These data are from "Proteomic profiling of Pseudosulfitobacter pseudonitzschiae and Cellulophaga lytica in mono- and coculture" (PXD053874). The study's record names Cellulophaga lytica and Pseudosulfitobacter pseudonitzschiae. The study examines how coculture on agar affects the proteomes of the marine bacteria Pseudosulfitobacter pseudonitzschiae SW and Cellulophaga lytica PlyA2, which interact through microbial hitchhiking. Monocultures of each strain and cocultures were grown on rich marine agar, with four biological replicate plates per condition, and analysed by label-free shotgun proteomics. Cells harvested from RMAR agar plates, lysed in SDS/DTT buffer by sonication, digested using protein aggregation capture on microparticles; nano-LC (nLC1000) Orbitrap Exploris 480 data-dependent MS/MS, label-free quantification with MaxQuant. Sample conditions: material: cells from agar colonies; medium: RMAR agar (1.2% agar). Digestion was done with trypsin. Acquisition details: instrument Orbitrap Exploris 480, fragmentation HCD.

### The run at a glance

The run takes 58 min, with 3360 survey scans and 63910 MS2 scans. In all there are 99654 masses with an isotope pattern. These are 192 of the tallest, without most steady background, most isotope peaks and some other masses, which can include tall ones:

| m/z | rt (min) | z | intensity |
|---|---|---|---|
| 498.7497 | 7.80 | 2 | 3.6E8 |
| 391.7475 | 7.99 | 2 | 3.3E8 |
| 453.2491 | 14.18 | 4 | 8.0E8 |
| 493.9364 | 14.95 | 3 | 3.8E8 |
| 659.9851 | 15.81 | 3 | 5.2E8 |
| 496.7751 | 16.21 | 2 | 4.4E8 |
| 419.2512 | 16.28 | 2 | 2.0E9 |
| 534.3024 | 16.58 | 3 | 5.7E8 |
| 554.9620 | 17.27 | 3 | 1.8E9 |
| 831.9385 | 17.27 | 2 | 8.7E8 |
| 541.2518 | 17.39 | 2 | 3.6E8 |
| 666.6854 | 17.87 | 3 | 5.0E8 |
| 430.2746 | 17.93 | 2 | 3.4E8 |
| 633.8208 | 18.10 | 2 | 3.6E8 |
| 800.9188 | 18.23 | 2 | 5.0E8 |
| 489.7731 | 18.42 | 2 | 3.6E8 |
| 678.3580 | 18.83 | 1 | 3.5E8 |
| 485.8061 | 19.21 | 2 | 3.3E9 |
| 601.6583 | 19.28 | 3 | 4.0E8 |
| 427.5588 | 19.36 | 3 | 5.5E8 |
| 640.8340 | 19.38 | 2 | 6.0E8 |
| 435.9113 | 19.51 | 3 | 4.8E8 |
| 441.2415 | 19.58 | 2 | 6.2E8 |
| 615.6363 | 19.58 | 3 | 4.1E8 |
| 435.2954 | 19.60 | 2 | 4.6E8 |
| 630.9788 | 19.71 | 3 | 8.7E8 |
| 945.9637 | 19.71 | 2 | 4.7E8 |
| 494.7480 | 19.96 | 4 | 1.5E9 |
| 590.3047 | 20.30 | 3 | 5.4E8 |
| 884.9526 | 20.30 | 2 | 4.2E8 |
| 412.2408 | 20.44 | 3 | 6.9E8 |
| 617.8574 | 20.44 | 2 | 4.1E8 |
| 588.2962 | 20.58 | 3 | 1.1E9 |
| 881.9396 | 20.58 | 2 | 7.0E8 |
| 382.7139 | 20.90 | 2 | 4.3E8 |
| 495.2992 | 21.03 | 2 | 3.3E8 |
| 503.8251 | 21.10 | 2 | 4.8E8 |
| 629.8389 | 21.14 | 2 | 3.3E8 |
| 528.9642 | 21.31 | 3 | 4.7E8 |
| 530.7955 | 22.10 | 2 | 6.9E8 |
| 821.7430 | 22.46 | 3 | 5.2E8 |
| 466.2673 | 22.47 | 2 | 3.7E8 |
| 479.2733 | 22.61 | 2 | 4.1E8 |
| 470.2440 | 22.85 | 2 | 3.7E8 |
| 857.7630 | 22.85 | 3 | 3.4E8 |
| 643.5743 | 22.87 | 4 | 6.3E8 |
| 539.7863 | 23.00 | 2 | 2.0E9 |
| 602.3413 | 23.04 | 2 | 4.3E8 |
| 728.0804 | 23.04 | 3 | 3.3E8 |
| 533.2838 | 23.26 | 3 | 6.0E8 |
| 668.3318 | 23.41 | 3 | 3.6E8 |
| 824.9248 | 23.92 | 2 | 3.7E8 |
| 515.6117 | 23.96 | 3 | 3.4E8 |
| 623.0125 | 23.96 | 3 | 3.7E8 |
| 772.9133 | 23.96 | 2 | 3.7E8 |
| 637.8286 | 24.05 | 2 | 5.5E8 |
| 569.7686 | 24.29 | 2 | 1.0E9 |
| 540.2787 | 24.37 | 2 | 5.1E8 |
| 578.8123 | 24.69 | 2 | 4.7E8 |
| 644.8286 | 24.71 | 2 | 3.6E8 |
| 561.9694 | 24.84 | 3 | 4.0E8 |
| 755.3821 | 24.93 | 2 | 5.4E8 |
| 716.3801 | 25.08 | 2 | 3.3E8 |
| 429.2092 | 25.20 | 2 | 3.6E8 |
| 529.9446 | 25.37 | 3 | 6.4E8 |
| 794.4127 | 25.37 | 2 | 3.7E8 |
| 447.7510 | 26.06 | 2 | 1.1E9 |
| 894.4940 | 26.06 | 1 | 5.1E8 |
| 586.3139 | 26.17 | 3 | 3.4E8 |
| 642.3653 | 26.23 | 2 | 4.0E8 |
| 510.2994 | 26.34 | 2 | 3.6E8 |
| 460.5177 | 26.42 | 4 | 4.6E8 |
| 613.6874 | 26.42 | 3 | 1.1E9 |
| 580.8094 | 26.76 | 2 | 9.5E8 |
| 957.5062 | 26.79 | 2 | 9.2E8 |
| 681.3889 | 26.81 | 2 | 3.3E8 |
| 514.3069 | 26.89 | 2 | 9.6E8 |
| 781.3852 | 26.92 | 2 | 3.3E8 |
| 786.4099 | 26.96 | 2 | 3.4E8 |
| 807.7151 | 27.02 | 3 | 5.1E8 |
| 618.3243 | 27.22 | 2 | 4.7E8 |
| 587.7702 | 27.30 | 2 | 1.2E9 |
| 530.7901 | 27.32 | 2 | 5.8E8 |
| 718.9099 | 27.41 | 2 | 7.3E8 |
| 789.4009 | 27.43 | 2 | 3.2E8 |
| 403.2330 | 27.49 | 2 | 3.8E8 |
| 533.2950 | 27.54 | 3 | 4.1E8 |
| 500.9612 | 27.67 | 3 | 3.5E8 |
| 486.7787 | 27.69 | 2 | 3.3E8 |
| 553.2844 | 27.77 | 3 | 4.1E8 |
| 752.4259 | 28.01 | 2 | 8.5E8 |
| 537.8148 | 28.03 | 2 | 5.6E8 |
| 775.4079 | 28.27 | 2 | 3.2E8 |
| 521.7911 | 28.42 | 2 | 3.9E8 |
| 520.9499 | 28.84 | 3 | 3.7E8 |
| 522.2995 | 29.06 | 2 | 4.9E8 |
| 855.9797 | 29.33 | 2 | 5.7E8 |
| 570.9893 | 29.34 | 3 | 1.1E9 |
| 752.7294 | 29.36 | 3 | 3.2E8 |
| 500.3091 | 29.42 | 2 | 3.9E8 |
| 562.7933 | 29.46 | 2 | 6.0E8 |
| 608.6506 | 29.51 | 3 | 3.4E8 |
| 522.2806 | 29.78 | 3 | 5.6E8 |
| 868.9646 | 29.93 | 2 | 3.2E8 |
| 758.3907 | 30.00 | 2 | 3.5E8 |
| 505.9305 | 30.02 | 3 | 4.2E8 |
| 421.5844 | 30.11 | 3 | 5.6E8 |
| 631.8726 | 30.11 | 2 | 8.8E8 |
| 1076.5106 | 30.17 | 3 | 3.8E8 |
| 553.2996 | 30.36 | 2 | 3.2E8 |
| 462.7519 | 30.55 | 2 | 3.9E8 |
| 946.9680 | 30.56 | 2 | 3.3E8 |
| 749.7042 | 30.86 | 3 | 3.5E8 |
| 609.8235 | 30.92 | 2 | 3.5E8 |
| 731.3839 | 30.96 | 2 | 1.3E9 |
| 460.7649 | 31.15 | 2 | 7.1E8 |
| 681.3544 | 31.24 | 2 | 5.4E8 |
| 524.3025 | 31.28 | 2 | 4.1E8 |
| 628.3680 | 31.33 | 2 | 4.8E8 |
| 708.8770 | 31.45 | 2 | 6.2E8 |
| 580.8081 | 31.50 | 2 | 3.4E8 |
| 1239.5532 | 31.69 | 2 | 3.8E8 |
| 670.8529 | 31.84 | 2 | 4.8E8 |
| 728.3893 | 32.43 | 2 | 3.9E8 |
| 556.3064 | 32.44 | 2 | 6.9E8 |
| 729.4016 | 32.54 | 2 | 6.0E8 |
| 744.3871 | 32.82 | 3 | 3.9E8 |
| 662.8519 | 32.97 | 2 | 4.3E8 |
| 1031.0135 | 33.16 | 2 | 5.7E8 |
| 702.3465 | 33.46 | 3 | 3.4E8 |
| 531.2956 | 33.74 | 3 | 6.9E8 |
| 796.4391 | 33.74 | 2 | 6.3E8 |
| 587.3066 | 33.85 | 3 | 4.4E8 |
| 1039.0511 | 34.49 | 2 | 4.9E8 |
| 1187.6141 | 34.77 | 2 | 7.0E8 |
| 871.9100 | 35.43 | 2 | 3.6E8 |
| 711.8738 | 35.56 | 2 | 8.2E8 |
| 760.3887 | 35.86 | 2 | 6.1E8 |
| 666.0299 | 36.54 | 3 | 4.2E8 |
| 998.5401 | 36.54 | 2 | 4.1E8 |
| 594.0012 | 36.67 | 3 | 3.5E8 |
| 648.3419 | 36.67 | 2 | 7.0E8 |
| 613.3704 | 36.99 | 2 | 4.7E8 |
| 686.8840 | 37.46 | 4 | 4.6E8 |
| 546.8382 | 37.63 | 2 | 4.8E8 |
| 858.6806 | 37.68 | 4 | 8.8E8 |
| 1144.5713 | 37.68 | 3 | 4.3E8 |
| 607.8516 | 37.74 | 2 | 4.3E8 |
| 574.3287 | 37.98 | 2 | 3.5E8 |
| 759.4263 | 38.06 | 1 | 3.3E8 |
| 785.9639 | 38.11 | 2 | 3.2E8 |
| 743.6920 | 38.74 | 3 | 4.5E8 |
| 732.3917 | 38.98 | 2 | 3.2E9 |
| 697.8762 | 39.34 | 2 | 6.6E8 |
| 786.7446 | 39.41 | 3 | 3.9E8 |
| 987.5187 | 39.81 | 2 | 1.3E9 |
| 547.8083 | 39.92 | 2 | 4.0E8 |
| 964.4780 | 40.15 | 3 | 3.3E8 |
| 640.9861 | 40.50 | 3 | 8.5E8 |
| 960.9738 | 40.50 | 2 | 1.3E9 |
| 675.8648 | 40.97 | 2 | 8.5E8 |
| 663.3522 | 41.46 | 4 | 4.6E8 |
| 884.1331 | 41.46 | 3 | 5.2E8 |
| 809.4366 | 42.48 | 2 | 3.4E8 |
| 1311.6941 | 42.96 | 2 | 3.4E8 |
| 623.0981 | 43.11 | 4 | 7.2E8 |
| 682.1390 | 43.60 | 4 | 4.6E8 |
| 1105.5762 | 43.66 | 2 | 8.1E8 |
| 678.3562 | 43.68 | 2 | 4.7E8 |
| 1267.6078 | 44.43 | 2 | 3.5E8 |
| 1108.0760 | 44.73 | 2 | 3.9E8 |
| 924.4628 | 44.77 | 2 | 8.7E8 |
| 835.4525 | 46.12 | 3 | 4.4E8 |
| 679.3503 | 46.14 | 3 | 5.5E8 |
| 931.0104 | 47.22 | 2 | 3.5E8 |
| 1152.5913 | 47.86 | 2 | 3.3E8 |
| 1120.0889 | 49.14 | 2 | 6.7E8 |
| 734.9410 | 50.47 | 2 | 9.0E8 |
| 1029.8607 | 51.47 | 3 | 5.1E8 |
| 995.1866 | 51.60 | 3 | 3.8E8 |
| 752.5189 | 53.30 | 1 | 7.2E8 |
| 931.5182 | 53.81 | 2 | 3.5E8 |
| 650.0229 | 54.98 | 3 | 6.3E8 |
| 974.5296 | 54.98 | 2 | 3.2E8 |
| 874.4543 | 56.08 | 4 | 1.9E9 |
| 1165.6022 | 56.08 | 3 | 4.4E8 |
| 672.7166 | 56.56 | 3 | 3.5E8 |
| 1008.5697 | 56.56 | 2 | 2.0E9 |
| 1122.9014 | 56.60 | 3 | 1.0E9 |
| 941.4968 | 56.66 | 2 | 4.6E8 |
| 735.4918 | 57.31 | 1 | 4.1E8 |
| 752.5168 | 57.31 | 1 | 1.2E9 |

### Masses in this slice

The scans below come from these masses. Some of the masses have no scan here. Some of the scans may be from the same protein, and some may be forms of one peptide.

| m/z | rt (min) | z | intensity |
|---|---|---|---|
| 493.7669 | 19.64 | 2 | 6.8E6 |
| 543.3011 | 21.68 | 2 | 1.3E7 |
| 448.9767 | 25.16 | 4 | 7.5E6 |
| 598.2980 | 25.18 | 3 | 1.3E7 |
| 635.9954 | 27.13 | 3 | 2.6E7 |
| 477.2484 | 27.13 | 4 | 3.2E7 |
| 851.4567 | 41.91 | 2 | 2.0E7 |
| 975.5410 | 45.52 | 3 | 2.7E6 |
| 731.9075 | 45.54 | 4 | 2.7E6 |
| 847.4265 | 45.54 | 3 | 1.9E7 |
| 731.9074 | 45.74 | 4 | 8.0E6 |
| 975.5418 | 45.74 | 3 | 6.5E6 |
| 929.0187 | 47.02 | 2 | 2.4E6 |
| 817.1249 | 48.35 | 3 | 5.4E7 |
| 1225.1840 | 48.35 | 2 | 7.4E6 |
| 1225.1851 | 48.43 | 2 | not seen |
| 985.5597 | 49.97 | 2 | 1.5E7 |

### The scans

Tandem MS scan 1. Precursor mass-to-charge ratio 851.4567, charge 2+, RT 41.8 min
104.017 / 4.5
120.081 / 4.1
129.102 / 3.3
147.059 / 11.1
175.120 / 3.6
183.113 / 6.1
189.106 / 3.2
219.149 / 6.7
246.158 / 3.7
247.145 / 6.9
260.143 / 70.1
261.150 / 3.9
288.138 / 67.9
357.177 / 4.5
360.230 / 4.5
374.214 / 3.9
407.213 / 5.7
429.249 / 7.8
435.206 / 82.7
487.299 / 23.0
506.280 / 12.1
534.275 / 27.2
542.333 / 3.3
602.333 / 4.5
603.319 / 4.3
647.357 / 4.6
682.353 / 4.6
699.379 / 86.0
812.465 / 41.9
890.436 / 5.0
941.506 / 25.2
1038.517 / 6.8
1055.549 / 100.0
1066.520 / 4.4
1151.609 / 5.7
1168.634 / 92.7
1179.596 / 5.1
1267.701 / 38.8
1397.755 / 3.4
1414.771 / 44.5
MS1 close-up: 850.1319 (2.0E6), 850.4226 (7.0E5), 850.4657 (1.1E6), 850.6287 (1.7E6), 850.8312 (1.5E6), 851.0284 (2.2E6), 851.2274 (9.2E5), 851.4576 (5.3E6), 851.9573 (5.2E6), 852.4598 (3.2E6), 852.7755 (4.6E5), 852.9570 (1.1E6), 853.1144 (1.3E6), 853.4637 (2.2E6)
Peak assignments:
mz,ion
175.12,y1 +R
246.16,y2 +A
374.21,y3 +Q
487.30,y4 +L
699.38,y6 +PD
812.47,y7 +L
941.51,y8 +E
1055.55,y9 +N
1168.63,y10 +I
1267.70,y11 +V
1414.77,y12 +F
288.14,b2 +C[+71.0371]I
435.21,b3 +F
534.28,b4 +V
647.36,b5 +I
890.44,b7 +NE
682.35,y6-NH3
1038.52,y9-NH3
1151.61,y10-NH3
1397.76,y12-NH3
147.06,a1
260.14,a2
407.21,a3
506.28,a4
219.15,internal-FV-CO
247.15,internal-FV
357.18,internal-INE
360.23,internal-IFV
120.08,imm F
Putative peptide: C[+71.0371]IFVINELPDLQAR (probable, 90%)
Source protein: Magnesium chelatase subunit Chll (Celly_2532, F0RIK5)

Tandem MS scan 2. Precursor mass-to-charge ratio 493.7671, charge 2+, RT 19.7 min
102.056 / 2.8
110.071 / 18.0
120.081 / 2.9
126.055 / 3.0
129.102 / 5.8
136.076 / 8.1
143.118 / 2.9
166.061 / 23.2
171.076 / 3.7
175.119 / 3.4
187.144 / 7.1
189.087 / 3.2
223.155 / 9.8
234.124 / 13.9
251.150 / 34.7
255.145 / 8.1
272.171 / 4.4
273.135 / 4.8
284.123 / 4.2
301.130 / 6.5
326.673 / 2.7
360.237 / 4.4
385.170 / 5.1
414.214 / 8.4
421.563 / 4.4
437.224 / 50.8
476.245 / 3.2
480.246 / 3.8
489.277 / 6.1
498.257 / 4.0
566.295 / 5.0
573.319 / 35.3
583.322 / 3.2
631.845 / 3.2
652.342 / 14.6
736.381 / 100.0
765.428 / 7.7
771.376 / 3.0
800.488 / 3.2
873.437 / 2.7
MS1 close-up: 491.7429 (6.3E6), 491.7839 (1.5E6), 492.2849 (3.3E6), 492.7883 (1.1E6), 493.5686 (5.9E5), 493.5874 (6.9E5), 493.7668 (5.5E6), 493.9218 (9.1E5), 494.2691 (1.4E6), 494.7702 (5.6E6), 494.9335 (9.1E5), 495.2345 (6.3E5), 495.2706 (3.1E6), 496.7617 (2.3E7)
Peak assignments:
mz,ion
175.12,y1 +R
272.17,y2 +P
573.32,y5 +GMI
736.38,y6 +Y
873.44,y7 +H
437.22,y7^2
251.15,b2 +IH
414.21,b3 +Y
255.15,y2-NH3
223.16,a2
273.14,internal-HY-CO
301.13,internal-HY
110.07,imm H
136.08,imm Y
Putative peptide: IHYGMIPR (confident, 99%)
Source protein: Magnesium chelatase subunit Chll (Celly_2532, F0RIK5)

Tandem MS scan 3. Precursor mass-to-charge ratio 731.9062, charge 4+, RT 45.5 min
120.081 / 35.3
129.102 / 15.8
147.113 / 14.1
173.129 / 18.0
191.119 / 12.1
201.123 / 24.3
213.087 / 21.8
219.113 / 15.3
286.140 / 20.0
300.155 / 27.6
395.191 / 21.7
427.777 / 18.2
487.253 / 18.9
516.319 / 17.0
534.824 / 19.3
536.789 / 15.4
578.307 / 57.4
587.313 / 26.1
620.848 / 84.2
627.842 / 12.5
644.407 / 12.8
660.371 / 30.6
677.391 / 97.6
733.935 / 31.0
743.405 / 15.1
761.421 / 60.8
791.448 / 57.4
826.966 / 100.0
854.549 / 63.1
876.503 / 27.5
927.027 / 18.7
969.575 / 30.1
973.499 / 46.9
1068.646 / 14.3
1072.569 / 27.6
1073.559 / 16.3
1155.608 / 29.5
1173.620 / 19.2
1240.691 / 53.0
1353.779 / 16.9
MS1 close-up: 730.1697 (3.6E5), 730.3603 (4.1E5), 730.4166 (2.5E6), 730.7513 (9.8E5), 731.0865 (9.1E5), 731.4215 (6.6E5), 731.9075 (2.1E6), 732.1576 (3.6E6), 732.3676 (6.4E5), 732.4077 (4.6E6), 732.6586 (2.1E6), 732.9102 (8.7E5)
Peak assignments:
mz,ion
147.11,y1 +K
516.32,y5
644.41,y6 +K
854.55,y8 +PI
427.78,y8^2
969.58,y9 +D
1068.65,y10 +V
534.82,y10^2
1240.69,y12 +GD
620.85,y12^2
1353.78,y13 +I
677.39,y13^2
733.94,y14^2 +I
791.45,y15^2 +D
826.97,y16^2 +A
876.50,y17^2 +V
927.03,y18^2 +T
219.11,b2 +FA
660.37,b6
761.42,b7 +T
973.50,b9 +PD
487.25,b9^2
1072.57,b10 +V
536.79,b10^2
1173.62,b11 +T
587.31,b11^2
129.10,y1-H2O
743.41,b7-H2O
1155.61,b11-H2O
578.31,b11-H2O^2
627.84,b12-H2O^2
191.12,a2
173.13,internal-VT-CO
201.12,internal-VT
213.09,internal-PD
286.14,internal-VAD
300.16,internal-ADI
120.08,imm F
Putative peptide: FAEKLATPDVTVADIIGDVDPIKAANLK (confident, 99%)
Source protein: Magnesium chelatase subunit Chll (Celly_2532, F0RIK5)

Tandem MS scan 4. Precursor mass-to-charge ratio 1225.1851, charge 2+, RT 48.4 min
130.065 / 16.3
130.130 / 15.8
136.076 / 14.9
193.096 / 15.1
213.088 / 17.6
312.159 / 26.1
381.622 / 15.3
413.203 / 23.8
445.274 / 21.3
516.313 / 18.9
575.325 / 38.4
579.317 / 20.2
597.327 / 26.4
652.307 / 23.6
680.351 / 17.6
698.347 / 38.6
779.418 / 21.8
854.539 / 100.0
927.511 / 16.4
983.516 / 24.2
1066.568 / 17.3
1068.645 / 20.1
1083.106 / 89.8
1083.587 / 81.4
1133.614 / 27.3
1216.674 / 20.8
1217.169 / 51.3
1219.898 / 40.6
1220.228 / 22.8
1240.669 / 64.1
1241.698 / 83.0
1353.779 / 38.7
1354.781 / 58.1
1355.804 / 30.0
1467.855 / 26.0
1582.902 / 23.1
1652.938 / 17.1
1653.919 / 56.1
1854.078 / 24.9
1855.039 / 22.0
Against scan 3, the neutral mass is about 475.24 Da lighter. The peaks in common include scan 3's y5, y8, y10, y12 and y13. Shifted by that mass: that scan's b10 to 597.33 (b6 here).
Peak assignments:
mz,ion
445.27,y4
516.31,y5 +A
854.54,y8 +PIK
1068.65,y10 +VD
1240.67,y12 +GD
1353.78,y13 +I
1652.94,y16 +ADI
597.33,b6
983.52,b10
579.32,b6-H2O
680.35,b7-H2O
779.42,b8-H2O
1216.67,parent-NH3^2
312.16,internal-PDV
413.20,internal-TPDV
1217.17,parent-NH3^2+i
1354.78,y13+i
Putative peptide: LATPDVTVADIIGDVDPIKAANLK (probable, 90%)
Source protein: Magnesium chelatase subunit Chll (Celly_2532, F0RIK5)

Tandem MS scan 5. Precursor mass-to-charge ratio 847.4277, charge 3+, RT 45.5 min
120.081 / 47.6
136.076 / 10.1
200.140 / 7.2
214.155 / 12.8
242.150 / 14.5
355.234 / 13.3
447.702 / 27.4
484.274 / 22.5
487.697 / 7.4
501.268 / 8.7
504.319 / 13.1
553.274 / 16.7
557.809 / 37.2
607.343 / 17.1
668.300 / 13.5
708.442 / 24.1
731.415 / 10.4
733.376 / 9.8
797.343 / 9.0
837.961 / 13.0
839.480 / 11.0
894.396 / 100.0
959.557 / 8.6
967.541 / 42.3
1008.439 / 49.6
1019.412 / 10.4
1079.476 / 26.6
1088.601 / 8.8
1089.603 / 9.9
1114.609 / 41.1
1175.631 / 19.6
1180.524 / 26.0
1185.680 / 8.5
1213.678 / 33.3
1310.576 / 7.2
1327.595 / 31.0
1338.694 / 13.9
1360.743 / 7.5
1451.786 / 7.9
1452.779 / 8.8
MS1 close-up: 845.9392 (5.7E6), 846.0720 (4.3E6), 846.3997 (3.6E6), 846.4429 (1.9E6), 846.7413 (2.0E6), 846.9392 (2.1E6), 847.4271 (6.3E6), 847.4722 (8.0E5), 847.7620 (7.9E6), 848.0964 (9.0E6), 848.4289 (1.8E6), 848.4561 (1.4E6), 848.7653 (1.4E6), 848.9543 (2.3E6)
Peak assignments:
mz,ion
553.27,y4
668.30,y5 +D
797.34,y6 +E
894.40,y7 +P
447.70,y7^2
1008.44,y8 +N
1079.48,y9 +A
1180.52,y10 +T
1327.60,y11 +F
708.44,b6
839.48,b7 +M
967.54,b8 +Q
484.27,b8^2
1114.61,b9 +F
557.81,b9^2
1213.68,b10 +V
607.34,b10^2
1360.74,b11 +F
1310.58,y11-NH3
1185.68,a10
120.08,imm F
136.08,imm Y
Putative peptide: LRLPLDMQFVFTANPEDYTNR (confident, 99%)
Source protein: Magnesium chelatase subunit Chll (Celly_2532, F0RIK5)

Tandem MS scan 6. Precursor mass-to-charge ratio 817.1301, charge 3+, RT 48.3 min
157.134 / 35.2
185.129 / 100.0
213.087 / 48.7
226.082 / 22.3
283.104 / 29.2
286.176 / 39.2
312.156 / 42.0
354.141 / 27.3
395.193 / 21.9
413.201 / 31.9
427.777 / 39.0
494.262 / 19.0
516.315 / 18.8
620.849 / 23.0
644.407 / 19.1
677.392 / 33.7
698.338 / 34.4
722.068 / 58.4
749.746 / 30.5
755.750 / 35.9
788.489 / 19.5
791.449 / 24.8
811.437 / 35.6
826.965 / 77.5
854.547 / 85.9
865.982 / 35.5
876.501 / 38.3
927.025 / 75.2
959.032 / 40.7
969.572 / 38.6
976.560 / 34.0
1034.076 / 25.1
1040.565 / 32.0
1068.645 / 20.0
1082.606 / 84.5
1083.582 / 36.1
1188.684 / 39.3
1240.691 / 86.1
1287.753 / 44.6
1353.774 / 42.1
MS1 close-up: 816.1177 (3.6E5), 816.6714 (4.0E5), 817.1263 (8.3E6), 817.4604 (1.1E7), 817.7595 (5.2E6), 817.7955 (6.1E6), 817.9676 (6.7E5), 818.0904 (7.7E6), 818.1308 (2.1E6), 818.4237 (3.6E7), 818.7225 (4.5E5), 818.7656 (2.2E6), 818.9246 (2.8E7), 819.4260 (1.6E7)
The same neutral mass as scan 4, in a different charge state and at about the same time. Shared peaks include scan 4's y5, y8, y10, y12 and y13.
Peak assignments:
mz,ion
516.32,y5
644.41,y6 +K
854.55,y8 +PI
427.78,y8^2
969.57,y9 +D
1068.65,y10 +V
1240.69,y12 +GD
620.85,y12^2
1353.77,y13 +I
677.39,y13^2
791.45,y15^2 +DI
826.97,y16^2 +A
876.50,y17^2 +V
927.03,y18^2 +T
976.56,y19^2 +V
1034.08,y20^2 +D
1082.61,y21^2 +P
722.07,y21^3
755.75,y22^3 +T
185.13,b2 +LA
286.18,b3 +T
157.13,a2
213.09,internal-PD
312.16,internal-PDV
413.20,internal-TPDV
Putative peptide: LATPDVTVADIIGDVDPIKAANLK (probable, 90%)
Source protein: Magnesium chelatase subunit Chll (Celly_2532, F0RIK5)

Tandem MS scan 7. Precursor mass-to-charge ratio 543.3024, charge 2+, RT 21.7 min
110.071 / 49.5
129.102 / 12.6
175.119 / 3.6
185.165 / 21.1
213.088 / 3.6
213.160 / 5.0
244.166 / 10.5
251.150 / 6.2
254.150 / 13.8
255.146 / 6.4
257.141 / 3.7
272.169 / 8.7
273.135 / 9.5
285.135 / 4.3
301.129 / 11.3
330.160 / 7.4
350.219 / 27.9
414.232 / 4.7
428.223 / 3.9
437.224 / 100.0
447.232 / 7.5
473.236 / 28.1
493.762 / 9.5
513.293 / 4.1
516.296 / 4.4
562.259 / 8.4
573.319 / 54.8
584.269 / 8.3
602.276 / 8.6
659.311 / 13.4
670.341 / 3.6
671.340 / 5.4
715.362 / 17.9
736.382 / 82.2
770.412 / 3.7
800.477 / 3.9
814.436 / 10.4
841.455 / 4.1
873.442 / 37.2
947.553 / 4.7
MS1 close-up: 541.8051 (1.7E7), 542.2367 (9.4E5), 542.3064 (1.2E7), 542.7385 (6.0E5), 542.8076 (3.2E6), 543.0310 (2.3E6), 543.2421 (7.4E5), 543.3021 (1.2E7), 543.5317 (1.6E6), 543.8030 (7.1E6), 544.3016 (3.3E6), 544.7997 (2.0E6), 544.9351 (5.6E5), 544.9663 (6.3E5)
Against scan 2, this peptide measures about 99.07 Da heavier. The peaks in common include that scan's y1, y2, y5, y6, y7 and y7^2. Shifted by that mass: scan 2's b2 to 350.22 (b3 here).
Peak assignments:
mz,ion
175.12,y1 +R
272.17,y2 +P
516.30,y4 +MI
573.32,y5 +G
736.38,y6 +Y
873.44,y7 +H
437.22,y7^2
493.76,y8^2 +I
213.16,b2 +VI
350.22,b3 +H
814.44,b7
255.15,y2-NH3
185.17,a2
251.15,internal-IH
273.14,internal-HY-CO
301.13,internal-HY
110.07,imm H
Putative peptide: VIHYGMIPR (confident, 99%)
Source protein: Magnesium chelatase subunit Chll (Celly_2532, F0RIK5)
Likely interfering peptide: IGKDIVMAVKEGGPDPDSNAR (4+, m/z 543.03): b4 414.23, y4 447.23, y5 562.26, y6 659.31

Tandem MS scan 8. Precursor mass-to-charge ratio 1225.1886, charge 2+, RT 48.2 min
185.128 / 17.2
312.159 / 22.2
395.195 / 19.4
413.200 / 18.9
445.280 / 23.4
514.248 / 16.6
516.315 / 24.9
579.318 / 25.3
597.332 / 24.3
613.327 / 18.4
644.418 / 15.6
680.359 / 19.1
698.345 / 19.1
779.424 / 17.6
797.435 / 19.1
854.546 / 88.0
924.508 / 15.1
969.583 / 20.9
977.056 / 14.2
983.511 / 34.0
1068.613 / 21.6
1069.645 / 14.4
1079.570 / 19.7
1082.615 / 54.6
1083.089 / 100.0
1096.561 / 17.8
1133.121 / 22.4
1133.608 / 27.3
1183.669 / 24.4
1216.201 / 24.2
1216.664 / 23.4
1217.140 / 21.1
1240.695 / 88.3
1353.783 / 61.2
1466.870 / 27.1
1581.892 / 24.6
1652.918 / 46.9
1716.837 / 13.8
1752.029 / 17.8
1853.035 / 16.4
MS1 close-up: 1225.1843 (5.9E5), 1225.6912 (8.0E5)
The same neutral mass as scan 6, at another charge and at about the same time. The peaks in common include that scan's b2, y5, y6, y8, y9, y12, y13 and y21^2.
Peak assignments:
mz,ion
445.28,y4
516.32,y5 +A
644.42,y6 +K
854.55,y8 +PI
969.58,y9 +D
1183.67,y11 +DV
1240.70,y12 +G
1353.78,y13 +I
1466.87,y14 +I
1581.89,y15 +D
1652.92,y16 +A
1853.04,y18 +TV
1082.62,y21^2 +PDV
1133.12,y22^2 +T
185.13,b2 +LA
597.33,b6
797.44,b8 +TV
983.51,b10 +AD
579.32,b6-H2O
680.36,b7-H2O
779.42,b8-H2O
1216.66,parent-NH3^2
312.16,internal-PDV
Putative peptide: LATPDVTVADIIGDVDPIKAANLK (confident, 99%)
Source protein: Magnesium chelatase subunit Chll (Celly_2532, F0RIK5)

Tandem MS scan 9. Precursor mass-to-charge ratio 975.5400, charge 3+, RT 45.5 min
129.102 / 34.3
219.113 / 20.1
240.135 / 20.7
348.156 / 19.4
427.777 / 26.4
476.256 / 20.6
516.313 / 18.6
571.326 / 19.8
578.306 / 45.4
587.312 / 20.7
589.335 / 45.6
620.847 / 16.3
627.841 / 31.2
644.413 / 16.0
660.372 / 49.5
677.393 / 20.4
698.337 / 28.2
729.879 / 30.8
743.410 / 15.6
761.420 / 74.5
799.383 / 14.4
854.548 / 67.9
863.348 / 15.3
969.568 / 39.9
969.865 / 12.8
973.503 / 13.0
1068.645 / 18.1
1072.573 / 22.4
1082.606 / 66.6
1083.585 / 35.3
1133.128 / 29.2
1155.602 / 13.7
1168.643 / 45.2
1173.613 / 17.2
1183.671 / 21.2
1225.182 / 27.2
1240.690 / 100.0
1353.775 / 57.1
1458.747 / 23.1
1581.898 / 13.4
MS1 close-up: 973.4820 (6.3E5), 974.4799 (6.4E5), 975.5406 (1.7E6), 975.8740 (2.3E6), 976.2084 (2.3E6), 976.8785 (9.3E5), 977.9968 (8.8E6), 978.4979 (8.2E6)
The same neutral mass as scan 3, in a different charge state and at about the same time. Shared peaks include that scan's y8, y8^2, y9, y10, y12, y12^2, y13 and y13^2.
Peak assignments:
mz,ion
516.31,y5
644.41,y6 +K
854.55,y8 +PI
427.78,y8^2
969.57,y9 +D
1068.65,y10 +V
1183.67,y11 +D
1240.69,y12 +G
620.85,y12^2
1353.78,y13 +I
677.39,y13^2
1581.90,y15 +DI
1082.61,y21^2
1133.13,y22^2 +T
1168.64,y23^2 +A
1225.18,y24^2 +L
219.11,b2 +FA
348.16,b3 +E
476.26,b4 +K
589.34,b5 +L
660.37,b6 +A
761.42,b7 +T
973.50,b9 +PD
1072.57,b10 +V
1173.61,b11 +T
587.31,b11^2
1458.75,b14 +VAD
729.88,b14^2
129.10,y1-H2O
571.33,b5-H2O
743.41,b7-H2O
1155.60,b11-H2O
578.31,b11-H2O^2
627.84,b12-H2O^2
969.87,parent-NH3^3
Putative peptide: FAEKLATPDVTVADIIGDVDPIKAANLK (confident, 99%)
Source protein: Magnesium chelatase subunit Chll (Celly_2532, F0RIK5)

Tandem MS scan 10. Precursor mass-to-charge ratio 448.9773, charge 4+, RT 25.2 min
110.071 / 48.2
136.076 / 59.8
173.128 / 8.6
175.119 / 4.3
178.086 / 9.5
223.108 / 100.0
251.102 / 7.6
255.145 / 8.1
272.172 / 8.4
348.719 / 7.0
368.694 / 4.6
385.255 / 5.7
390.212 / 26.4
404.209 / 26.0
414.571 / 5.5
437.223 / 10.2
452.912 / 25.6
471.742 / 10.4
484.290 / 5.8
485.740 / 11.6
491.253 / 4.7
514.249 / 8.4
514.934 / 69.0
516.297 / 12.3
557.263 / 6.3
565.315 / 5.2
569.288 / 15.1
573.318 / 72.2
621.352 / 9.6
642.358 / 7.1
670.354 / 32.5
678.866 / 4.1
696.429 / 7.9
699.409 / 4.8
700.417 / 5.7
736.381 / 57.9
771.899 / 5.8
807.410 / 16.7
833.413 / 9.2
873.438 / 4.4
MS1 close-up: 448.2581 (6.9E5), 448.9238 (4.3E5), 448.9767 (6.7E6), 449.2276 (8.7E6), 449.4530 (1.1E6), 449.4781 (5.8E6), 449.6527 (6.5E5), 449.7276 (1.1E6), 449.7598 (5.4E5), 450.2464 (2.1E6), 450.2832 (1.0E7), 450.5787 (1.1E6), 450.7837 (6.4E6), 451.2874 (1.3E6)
Compared with scan 7, this peptide measures about 707.29 Da heavier. The peaks in common include scan 7's y1, y2, y4, y5, y6, y7 and y7^2.
Peak assignments:
mz,ion
175.12,y1 +R
272.17,y2 +P
385.26,y3 +I
516.30,y4 +M
573.32,y5 +G
736.38,y6 +Y
368.69,y6^2
873.44,y7 +H
437.22,y7^2
621.35,y10^2 +RVI
414.57,y10^3
678.87,y11^2 +D
452.91,y11^3
491.25,y12^3 +D
771.90,y13^2 +A
514.93,y13^3
569.29,y14^3 +Y
251.10,b2 +SY
255.15,y2-NH3
670.35,y11-NH3^2
223.11,a2
484.29,internal-DRVI
110.07,imm H
136.08,imm Y
Putative peptide: SYADDRVIHYGMIPR (confident, 99%)
Source protein: Magnesium chelatase subunit Chll (Celly_2532, F0RIK5)

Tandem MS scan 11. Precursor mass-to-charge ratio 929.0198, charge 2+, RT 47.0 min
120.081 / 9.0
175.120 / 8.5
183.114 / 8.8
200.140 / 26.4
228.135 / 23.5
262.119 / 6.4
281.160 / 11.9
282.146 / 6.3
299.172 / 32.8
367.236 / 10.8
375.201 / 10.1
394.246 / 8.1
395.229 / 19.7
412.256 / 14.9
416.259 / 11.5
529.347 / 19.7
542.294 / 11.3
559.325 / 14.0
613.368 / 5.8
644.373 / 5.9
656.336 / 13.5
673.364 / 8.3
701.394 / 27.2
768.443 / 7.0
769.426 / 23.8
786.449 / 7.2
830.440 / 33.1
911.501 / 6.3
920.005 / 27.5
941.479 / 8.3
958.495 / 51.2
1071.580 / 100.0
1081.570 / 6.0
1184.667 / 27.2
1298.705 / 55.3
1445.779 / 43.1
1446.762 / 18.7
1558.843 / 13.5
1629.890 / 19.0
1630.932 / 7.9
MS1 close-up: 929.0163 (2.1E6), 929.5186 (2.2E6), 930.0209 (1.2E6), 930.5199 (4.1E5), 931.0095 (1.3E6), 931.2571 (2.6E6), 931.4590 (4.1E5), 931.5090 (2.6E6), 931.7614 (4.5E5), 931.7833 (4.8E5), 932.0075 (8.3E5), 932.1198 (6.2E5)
Peak assignments:
mz,ion
175.12,y1 +R
416.26,y3 +QI
529.35,y4 +I
644.37,y5 +D
701.39,y6 +G
830.44,y7 +E
958.50,y8 +Q
1071.58,y9 +L
1184.67,y10 +I
1298.71,y11 +N
1445.78,y12 +F
1558.84,y13 +L
1629.89,y14 +A
228.14,b2 +QV
299.17,b3 +A
412.26,b4 +L
559.33,b5 +F
673.36,b6 +N
786.45,b7 +I
941.48,y8-NH3
281.16,b3-H2O
282.15,b3-NH3
394.25,b4-H2O
395.23,b4-NH3
542.29,b5-NH3
656.34,b6-NH3
768.44,b7-H2O
769.43,b7-NH3
200.14,a2
920.01,parent-H2O^2
262.12,internal-FN
375.20,internal-LFN
120.08,imm F
Putative peptide: QVALFNILQEGDIQIR (confident, 99%)
Source protein: Magnesium chelatase subunit Chll (Celly_2532, F0RIK5)

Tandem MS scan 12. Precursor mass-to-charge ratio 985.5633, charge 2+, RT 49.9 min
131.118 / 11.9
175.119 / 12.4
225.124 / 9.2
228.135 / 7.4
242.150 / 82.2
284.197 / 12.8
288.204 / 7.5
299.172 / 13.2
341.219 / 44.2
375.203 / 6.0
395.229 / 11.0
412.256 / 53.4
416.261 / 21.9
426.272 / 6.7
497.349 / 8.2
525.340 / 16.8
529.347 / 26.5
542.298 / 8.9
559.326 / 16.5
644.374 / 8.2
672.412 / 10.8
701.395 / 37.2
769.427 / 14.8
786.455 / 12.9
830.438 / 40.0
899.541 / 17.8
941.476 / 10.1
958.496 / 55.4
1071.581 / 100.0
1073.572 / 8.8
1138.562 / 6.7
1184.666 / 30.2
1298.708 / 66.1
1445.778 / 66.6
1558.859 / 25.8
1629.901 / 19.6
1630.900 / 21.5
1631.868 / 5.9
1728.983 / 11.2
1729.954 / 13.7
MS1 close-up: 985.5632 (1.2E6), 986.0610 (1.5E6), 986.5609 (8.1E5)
Relative to scan 11, this peptide measures about 113.09 Da heavier. Recurring here: scan 11's y7, y8, y9, y10, y11, y12, y13 and y14. Moved by the same mass: that scan's b2 to 341.22 (b3 here), b3 to 412.26 (b4 here), b4 to 525.34 (b5 here), b5 to 672.41 (b6 here), b6 to 786.46 (b7 here).
Peak assignments:
mz,ion
175.12,y1 +R
288.20,y2 +I
416.26,y3 +Q
529.35,y4 +I
644.37,y5 +D
701.40,y6 +G
830.44,y7 +E
958.50,y8 +Q
1071.58,y9 +L
1184.67,y10 +I
1298.71,y11 +N
1445.78,y12 +F
1558.86,y13 +L
1629.90,y14 +A
1728.98,y15 +V
242.15,b2 +IQ
341.22,b3 +V
412.26,b4 +A
525.34,b5 +L
672.41,b6 +F
786.46,b7 +N
899.54,b8 +I
941.48,y8-NH3
225.12,b2-NH3
395.23,b4-NH3
769.43,b7-NH3
497.35,a5
228.14,internal-QV
284.20,internal-VAL
299.17,internal-QVA
375.20,internal-LFN
1630.90,y14+i
Putative peptide: IQVALFNILQEGDIQIR (confident, 99%)
Source protein: Magnesium chelatase subunit Chll (Celly_2532, F0RIK5)

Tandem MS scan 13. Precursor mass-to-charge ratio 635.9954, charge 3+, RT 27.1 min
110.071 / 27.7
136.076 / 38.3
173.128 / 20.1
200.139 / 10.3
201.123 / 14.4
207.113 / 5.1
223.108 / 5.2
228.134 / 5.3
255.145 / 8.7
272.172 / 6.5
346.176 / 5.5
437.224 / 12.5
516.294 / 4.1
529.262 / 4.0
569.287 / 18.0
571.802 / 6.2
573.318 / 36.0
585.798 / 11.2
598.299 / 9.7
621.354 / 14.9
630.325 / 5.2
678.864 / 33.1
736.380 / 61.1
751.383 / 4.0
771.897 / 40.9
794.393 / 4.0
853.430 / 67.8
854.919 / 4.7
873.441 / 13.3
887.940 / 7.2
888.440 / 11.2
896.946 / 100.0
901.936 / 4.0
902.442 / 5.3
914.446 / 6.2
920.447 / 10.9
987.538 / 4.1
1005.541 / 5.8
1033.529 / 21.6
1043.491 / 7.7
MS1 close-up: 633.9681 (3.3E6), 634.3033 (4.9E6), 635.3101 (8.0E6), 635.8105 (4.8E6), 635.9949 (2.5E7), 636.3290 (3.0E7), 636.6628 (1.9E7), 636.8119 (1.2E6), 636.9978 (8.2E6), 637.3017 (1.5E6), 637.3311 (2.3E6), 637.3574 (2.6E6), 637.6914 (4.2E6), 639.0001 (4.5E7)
Against scan 10, this peptide measures about 113.08 Da heavier. Shared peaks include that scan's y5, y6, y7, y7^2, y10^2, y11^2, y13^2 and y14^3.
Peak assignments:
mz,ion
272.17,y2 +PR
516.29,y4 +MI
573.32,y5 +G
736.38,y6 +Y
873.44,y7 +H
437.22,y7^2
621.35,y10^2 +RVI
678.86,y11^2 +D
771.90,y13^2 +AD
853.43,y14^2 +Y
569.29,y14^3
896.95,y15^2 +S
598.30,y15^3
201.12,b2 +LS
920.45,b8
1033.53,b9 +I
585.80,b10^2 +H
255.15,y2-NH3
887.94,y15-H2O^2
888.44,y15-NH3^2
346.18,b3-H2O
902.44,b8-H2O
173.13,a2
1005.54,a9
630.33,parent-NH3^3
110.07,imm H
136.08,imm Y
Putative peptide: LSYADDRVIHYGMIPR (confident, 99%)
Source protein: Magnesium chelatase subunit Chll (Celly_2532, F0RIK5)

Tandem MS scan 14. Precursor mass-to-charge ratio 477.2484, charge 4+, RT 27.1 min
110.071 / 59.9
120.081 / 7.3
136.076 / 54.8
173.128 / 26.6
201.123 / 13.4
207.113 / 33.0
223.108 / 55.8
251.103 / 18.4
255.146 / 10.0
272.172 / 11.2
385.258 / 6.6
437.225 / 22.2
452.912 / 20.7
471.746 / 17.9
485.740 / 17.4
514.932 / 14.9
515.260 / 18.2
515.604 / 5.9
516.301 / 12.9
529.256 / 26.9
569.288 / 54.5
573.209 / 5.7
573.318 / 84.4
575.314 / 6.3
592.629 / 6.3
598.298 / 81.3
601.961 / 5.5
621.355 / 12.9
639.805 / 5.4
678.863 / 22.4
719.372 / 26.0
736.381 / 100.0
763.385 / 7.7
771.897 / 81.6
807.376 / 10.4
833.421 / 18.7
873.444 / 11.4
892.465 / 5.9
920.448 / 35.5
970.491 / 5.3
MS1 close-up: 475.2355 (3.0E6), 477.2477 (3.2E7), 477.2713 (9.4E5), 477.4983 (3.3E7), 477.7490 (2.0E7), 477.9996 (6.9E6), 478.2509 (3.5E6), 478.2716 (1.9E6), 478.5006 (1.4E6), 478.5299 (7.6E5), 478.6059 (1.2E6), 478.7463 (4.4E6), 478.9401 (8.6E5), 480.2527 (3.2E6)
Same neutral mass as scan 13, at another charge and at about the same time. Shared peaks include that scan's y6, y7, y7^2, y10^2, y11^2, y13^2, y14^3 and y15^3.
Peak assignments:
mz,ion
272.17,y2 +PR
385.26,y3 +I
516.30,y4 +M
573.32,y5 +G
736.38,y6 +Y
873.44,y7 +H
437.23,y7^2
621.36,y10^2 +RVI
678.86,y11^2 +D
452.91,y11^3
771.90,y13^2 +AD
514.93,y13^3
569.29,y14^3 +Y
598.30,y15^3 +S
201.12,b2 +LS
920.45,b8
255.15,y2-NH3
763.39,y13-NH3^2
173.13,a2
223.11,internal-SY-CO
251.10,internal-SY
110.07,imm H
136.08,imm Y
Putative peptide: LSYADDRVIHYGMIPR (confident, 99%)
Source protein: Magnesium chelatase subunit Chll (Celly_2532, F0RIK5)

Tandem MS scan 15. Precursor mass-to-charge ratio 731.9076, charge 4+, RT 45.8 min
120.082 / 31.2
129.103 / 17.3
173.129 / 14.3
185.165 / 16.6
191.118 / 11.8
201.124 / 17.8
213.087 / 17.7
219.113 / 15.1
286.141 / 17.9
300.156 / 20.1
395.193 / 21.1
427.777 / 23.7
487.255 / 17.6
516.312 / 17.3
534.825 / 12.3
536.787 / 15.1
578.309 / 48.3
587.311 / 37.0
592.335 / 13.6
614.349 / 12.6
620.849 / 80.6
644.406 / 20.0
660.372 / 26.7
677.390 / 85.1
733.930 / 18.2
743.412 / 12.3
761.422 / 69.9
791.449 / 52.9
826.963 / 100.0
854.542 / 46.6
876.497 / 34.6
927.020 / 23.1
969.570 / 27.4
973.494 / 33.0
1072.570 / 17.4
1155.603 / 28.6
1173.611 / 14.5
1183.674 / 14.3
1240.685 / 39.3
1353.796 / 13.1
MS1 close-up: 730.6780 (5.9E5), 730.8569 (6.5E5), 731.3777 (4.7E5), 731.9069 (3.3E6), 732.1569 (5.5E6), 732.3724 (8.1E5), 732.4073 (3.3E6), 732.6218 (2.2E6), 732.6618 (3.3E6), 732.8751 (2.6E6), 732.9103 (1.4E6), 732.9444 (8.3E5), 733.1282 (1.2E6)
Same neutral mass as scan 9, at another charge and at about the same time. Recurring here: that scan's y8, y8^2, y9, y11, y12, y12^2, y13 and y13^2.
Peak assignments:
mz,ion
516.31,y5
644.41,y6 +K
854.54,y8 +PI
427.78,y8^2
969.57,y9 +D
534.83,y10^2 +V
1183.67,y11 +D
592.34,y11^2
1240.69,y12 +G
620.85,y12^2
1353.80,y13 +I
677.39,y13^2
733.93,y14^2 +I
791.45,y15^2 +D
826.96,y16^2 +A
876.50,y17^2 +V
927.02,y18^2 +T
219.11,b2 +FA
660.37,b6
761.42,b7 +T
973.49,b9 +PD
487.26,b9^2
1072.57,b10 +V
536.79,b10^2
1173.61,b11 +T
587.31,b11^2
129.10,y1-H2O
743.41,b7-H2O
1155.60,b11-H2O
578.31,b11-H2O^2
191.12,a2
173.13,internal-VT-CO
201.12,internal-VT
213.09,internal-PD
286.14,internal-VAD
300.16,internal-ADI
120.08,imm F
Putative peptide: FAEKLATPDVTVADIIGDVDPIKAANLK (confident, 99%)
Source protein: Magnesium chelatase subunit Chll (Celly_2532, F0RIK5)

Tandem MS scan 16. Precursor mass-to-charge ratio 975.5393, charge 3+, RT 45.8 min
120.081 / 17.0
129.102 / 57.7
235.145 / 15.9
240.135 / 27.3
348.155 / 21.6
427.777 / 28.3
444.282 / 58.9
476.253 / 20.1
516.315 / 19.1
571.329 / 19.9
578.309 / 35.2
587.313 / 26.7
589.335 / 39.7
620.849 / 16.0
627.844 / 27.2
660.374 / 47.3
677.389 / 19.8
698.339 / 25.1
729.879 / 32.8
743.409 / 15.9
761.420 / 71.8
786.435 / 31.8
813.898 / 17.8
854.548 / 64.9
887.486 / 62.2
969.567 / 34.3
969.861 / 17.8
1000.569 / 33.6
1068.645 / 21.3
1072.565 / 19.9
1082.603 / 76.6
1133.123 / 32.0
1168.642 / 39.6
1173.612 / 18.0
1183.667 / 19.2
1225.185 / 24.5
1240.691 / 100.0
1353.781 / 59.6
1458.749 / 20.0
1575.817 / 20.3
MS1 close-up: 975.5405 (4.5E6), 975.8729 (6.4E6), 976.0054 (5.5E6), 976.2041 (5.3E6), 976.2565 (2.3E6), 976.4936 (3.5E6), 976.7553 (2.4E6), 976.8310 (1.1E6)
The same neutral mass as scan 3, in a different charge state and at about the same time. Shared peaks include that scan's y8, y8^2, y9, y10, y12, y12^2, y13 and y13^2.
Peak assignments:
mz,ion
516.32,y5
854.55,y8 +PIK
427.78,y8^2
969.57,y9 +D
1068.65,y10 +V
1183.67,y11 +D
1240.69,y12 +G
620.85,y12^2
1353.78,y13 +I
677.39,y13^2
1082.60,y21^2
1133.12,y22^2 +T
1168.64,y23^2 +A
1225.19,y24^2 +L
348.16,b3 +FAE
476.25,b4 +K
589.34,b5 +L
660.37,b6 +A
761.42,b7 +T
1072.57,b10 +PDV
1173.61,b11 +T
587.31,b11^2
1458.75,b14 +VAD
729.88,b14^2
129.10,y1-H2O
571.33,b5-H2O
743.41,b7-H2O
578.31,b11-H2O^2
627.84,b12-H2O^2
969.86,parent-NH3^3
120.08,imm F
Putative peptide: FAEKLATPDVTVADIIGDVDPIKAANLK (confident, 99%)
Source protein: Magnesium chelatase subunit Chll (Celly_2532, F0RIK5)

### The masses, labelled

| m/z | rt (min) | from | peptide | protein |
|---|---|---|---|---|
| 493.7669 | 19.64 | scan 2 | IHYGMIPR | Magnesium chelatase subunit Chll (F0RIK5) |
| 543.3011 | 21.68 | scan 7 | VIHYGMIPR | Magnesium chelatase subunit Chll (F0RIK5) |
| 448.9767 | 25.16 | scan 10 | SYADDRVIHYGMIPR | Magnesium chelatase subunit Chll (F0RIK5) |
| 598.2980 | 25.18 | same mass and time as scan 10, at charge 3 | SYADDRVIHYGMIPR | Magnesium chelatase subunit Chll (F0RIK5) |
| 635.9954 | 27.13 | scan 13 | LSYADDRVIHYGMIPR | Magnesium chelatase subunit Chll (F0RIK5) |
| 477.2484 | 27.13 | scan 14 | LSYADDRVIHYGMIPR | Magnesium chelatase subunit Chll (F0RIK5) |
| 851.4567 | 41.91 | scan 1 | C[+71.0371]IFVINELPDLQAR | Magnesium chelatase subunit Chll (F0RIK5) |
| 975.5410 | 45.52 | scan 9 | FAEKLATPDVTVADIIGDVDPIKAANLK | Magnesium chelatase subunit Chll (F0RIK5) |
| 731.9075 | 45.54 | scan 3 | FAEKLATPDVTVADIIGDVDPIKAANLK | Magnesium chelatase subunit Chll (F0RIK5) |
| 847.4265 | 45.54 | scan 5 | LRLPLDMQFVFTANPEDYTNR | Magnesium chelatase subunit Chll (F0RIK5) |
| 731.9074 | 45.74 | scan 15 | FAEKLATPDVTVADIIGDVDPIKAANLK | Magnesium chelatase subunit Chll (F0RIK5) |
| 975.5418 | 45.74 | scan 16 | FAEKLATPDVTVADIIGDVDPIKAANLK | Magnesium chelatase subunit Chll (F0RIK5) |
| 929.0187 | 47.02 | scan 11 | QVALFNILQEGDIQIR | Magnesium chelatase subunit Chll (F0RIK5) |
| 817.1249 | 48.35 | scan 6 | LATPDVTVADIIGDVDPIKAANLK | Magnesium chelatase subunit Chll (F0RIK5) |
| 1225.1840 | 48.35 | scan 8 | LATPDVTVADIIGDVDPIKAANLK | Magnesium chelatase subunit Chll (F0RIK5) |
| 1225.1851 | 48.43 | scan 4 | LATPDVTVADIIGDVDPIKAANLK | Magnesium chelatase subunit Chll (F0RIK5) |
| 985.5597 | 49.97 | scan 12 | IQVALFNILQEGDIQIR | Magnesium chelatase subunit Chll (F0RIK5) |

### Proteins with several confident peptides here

- Scans 1, 2, 3, 4, 5, 6, 7, 8, 9, 10, 11, 12, 13, 14, 15 and 16: 10 peptides of Magnesium chelatase subunit Chll (Celly_2532, F0RIK5). These scans cover residues 132-175, 179-209 and 213-233 of its 488 residues.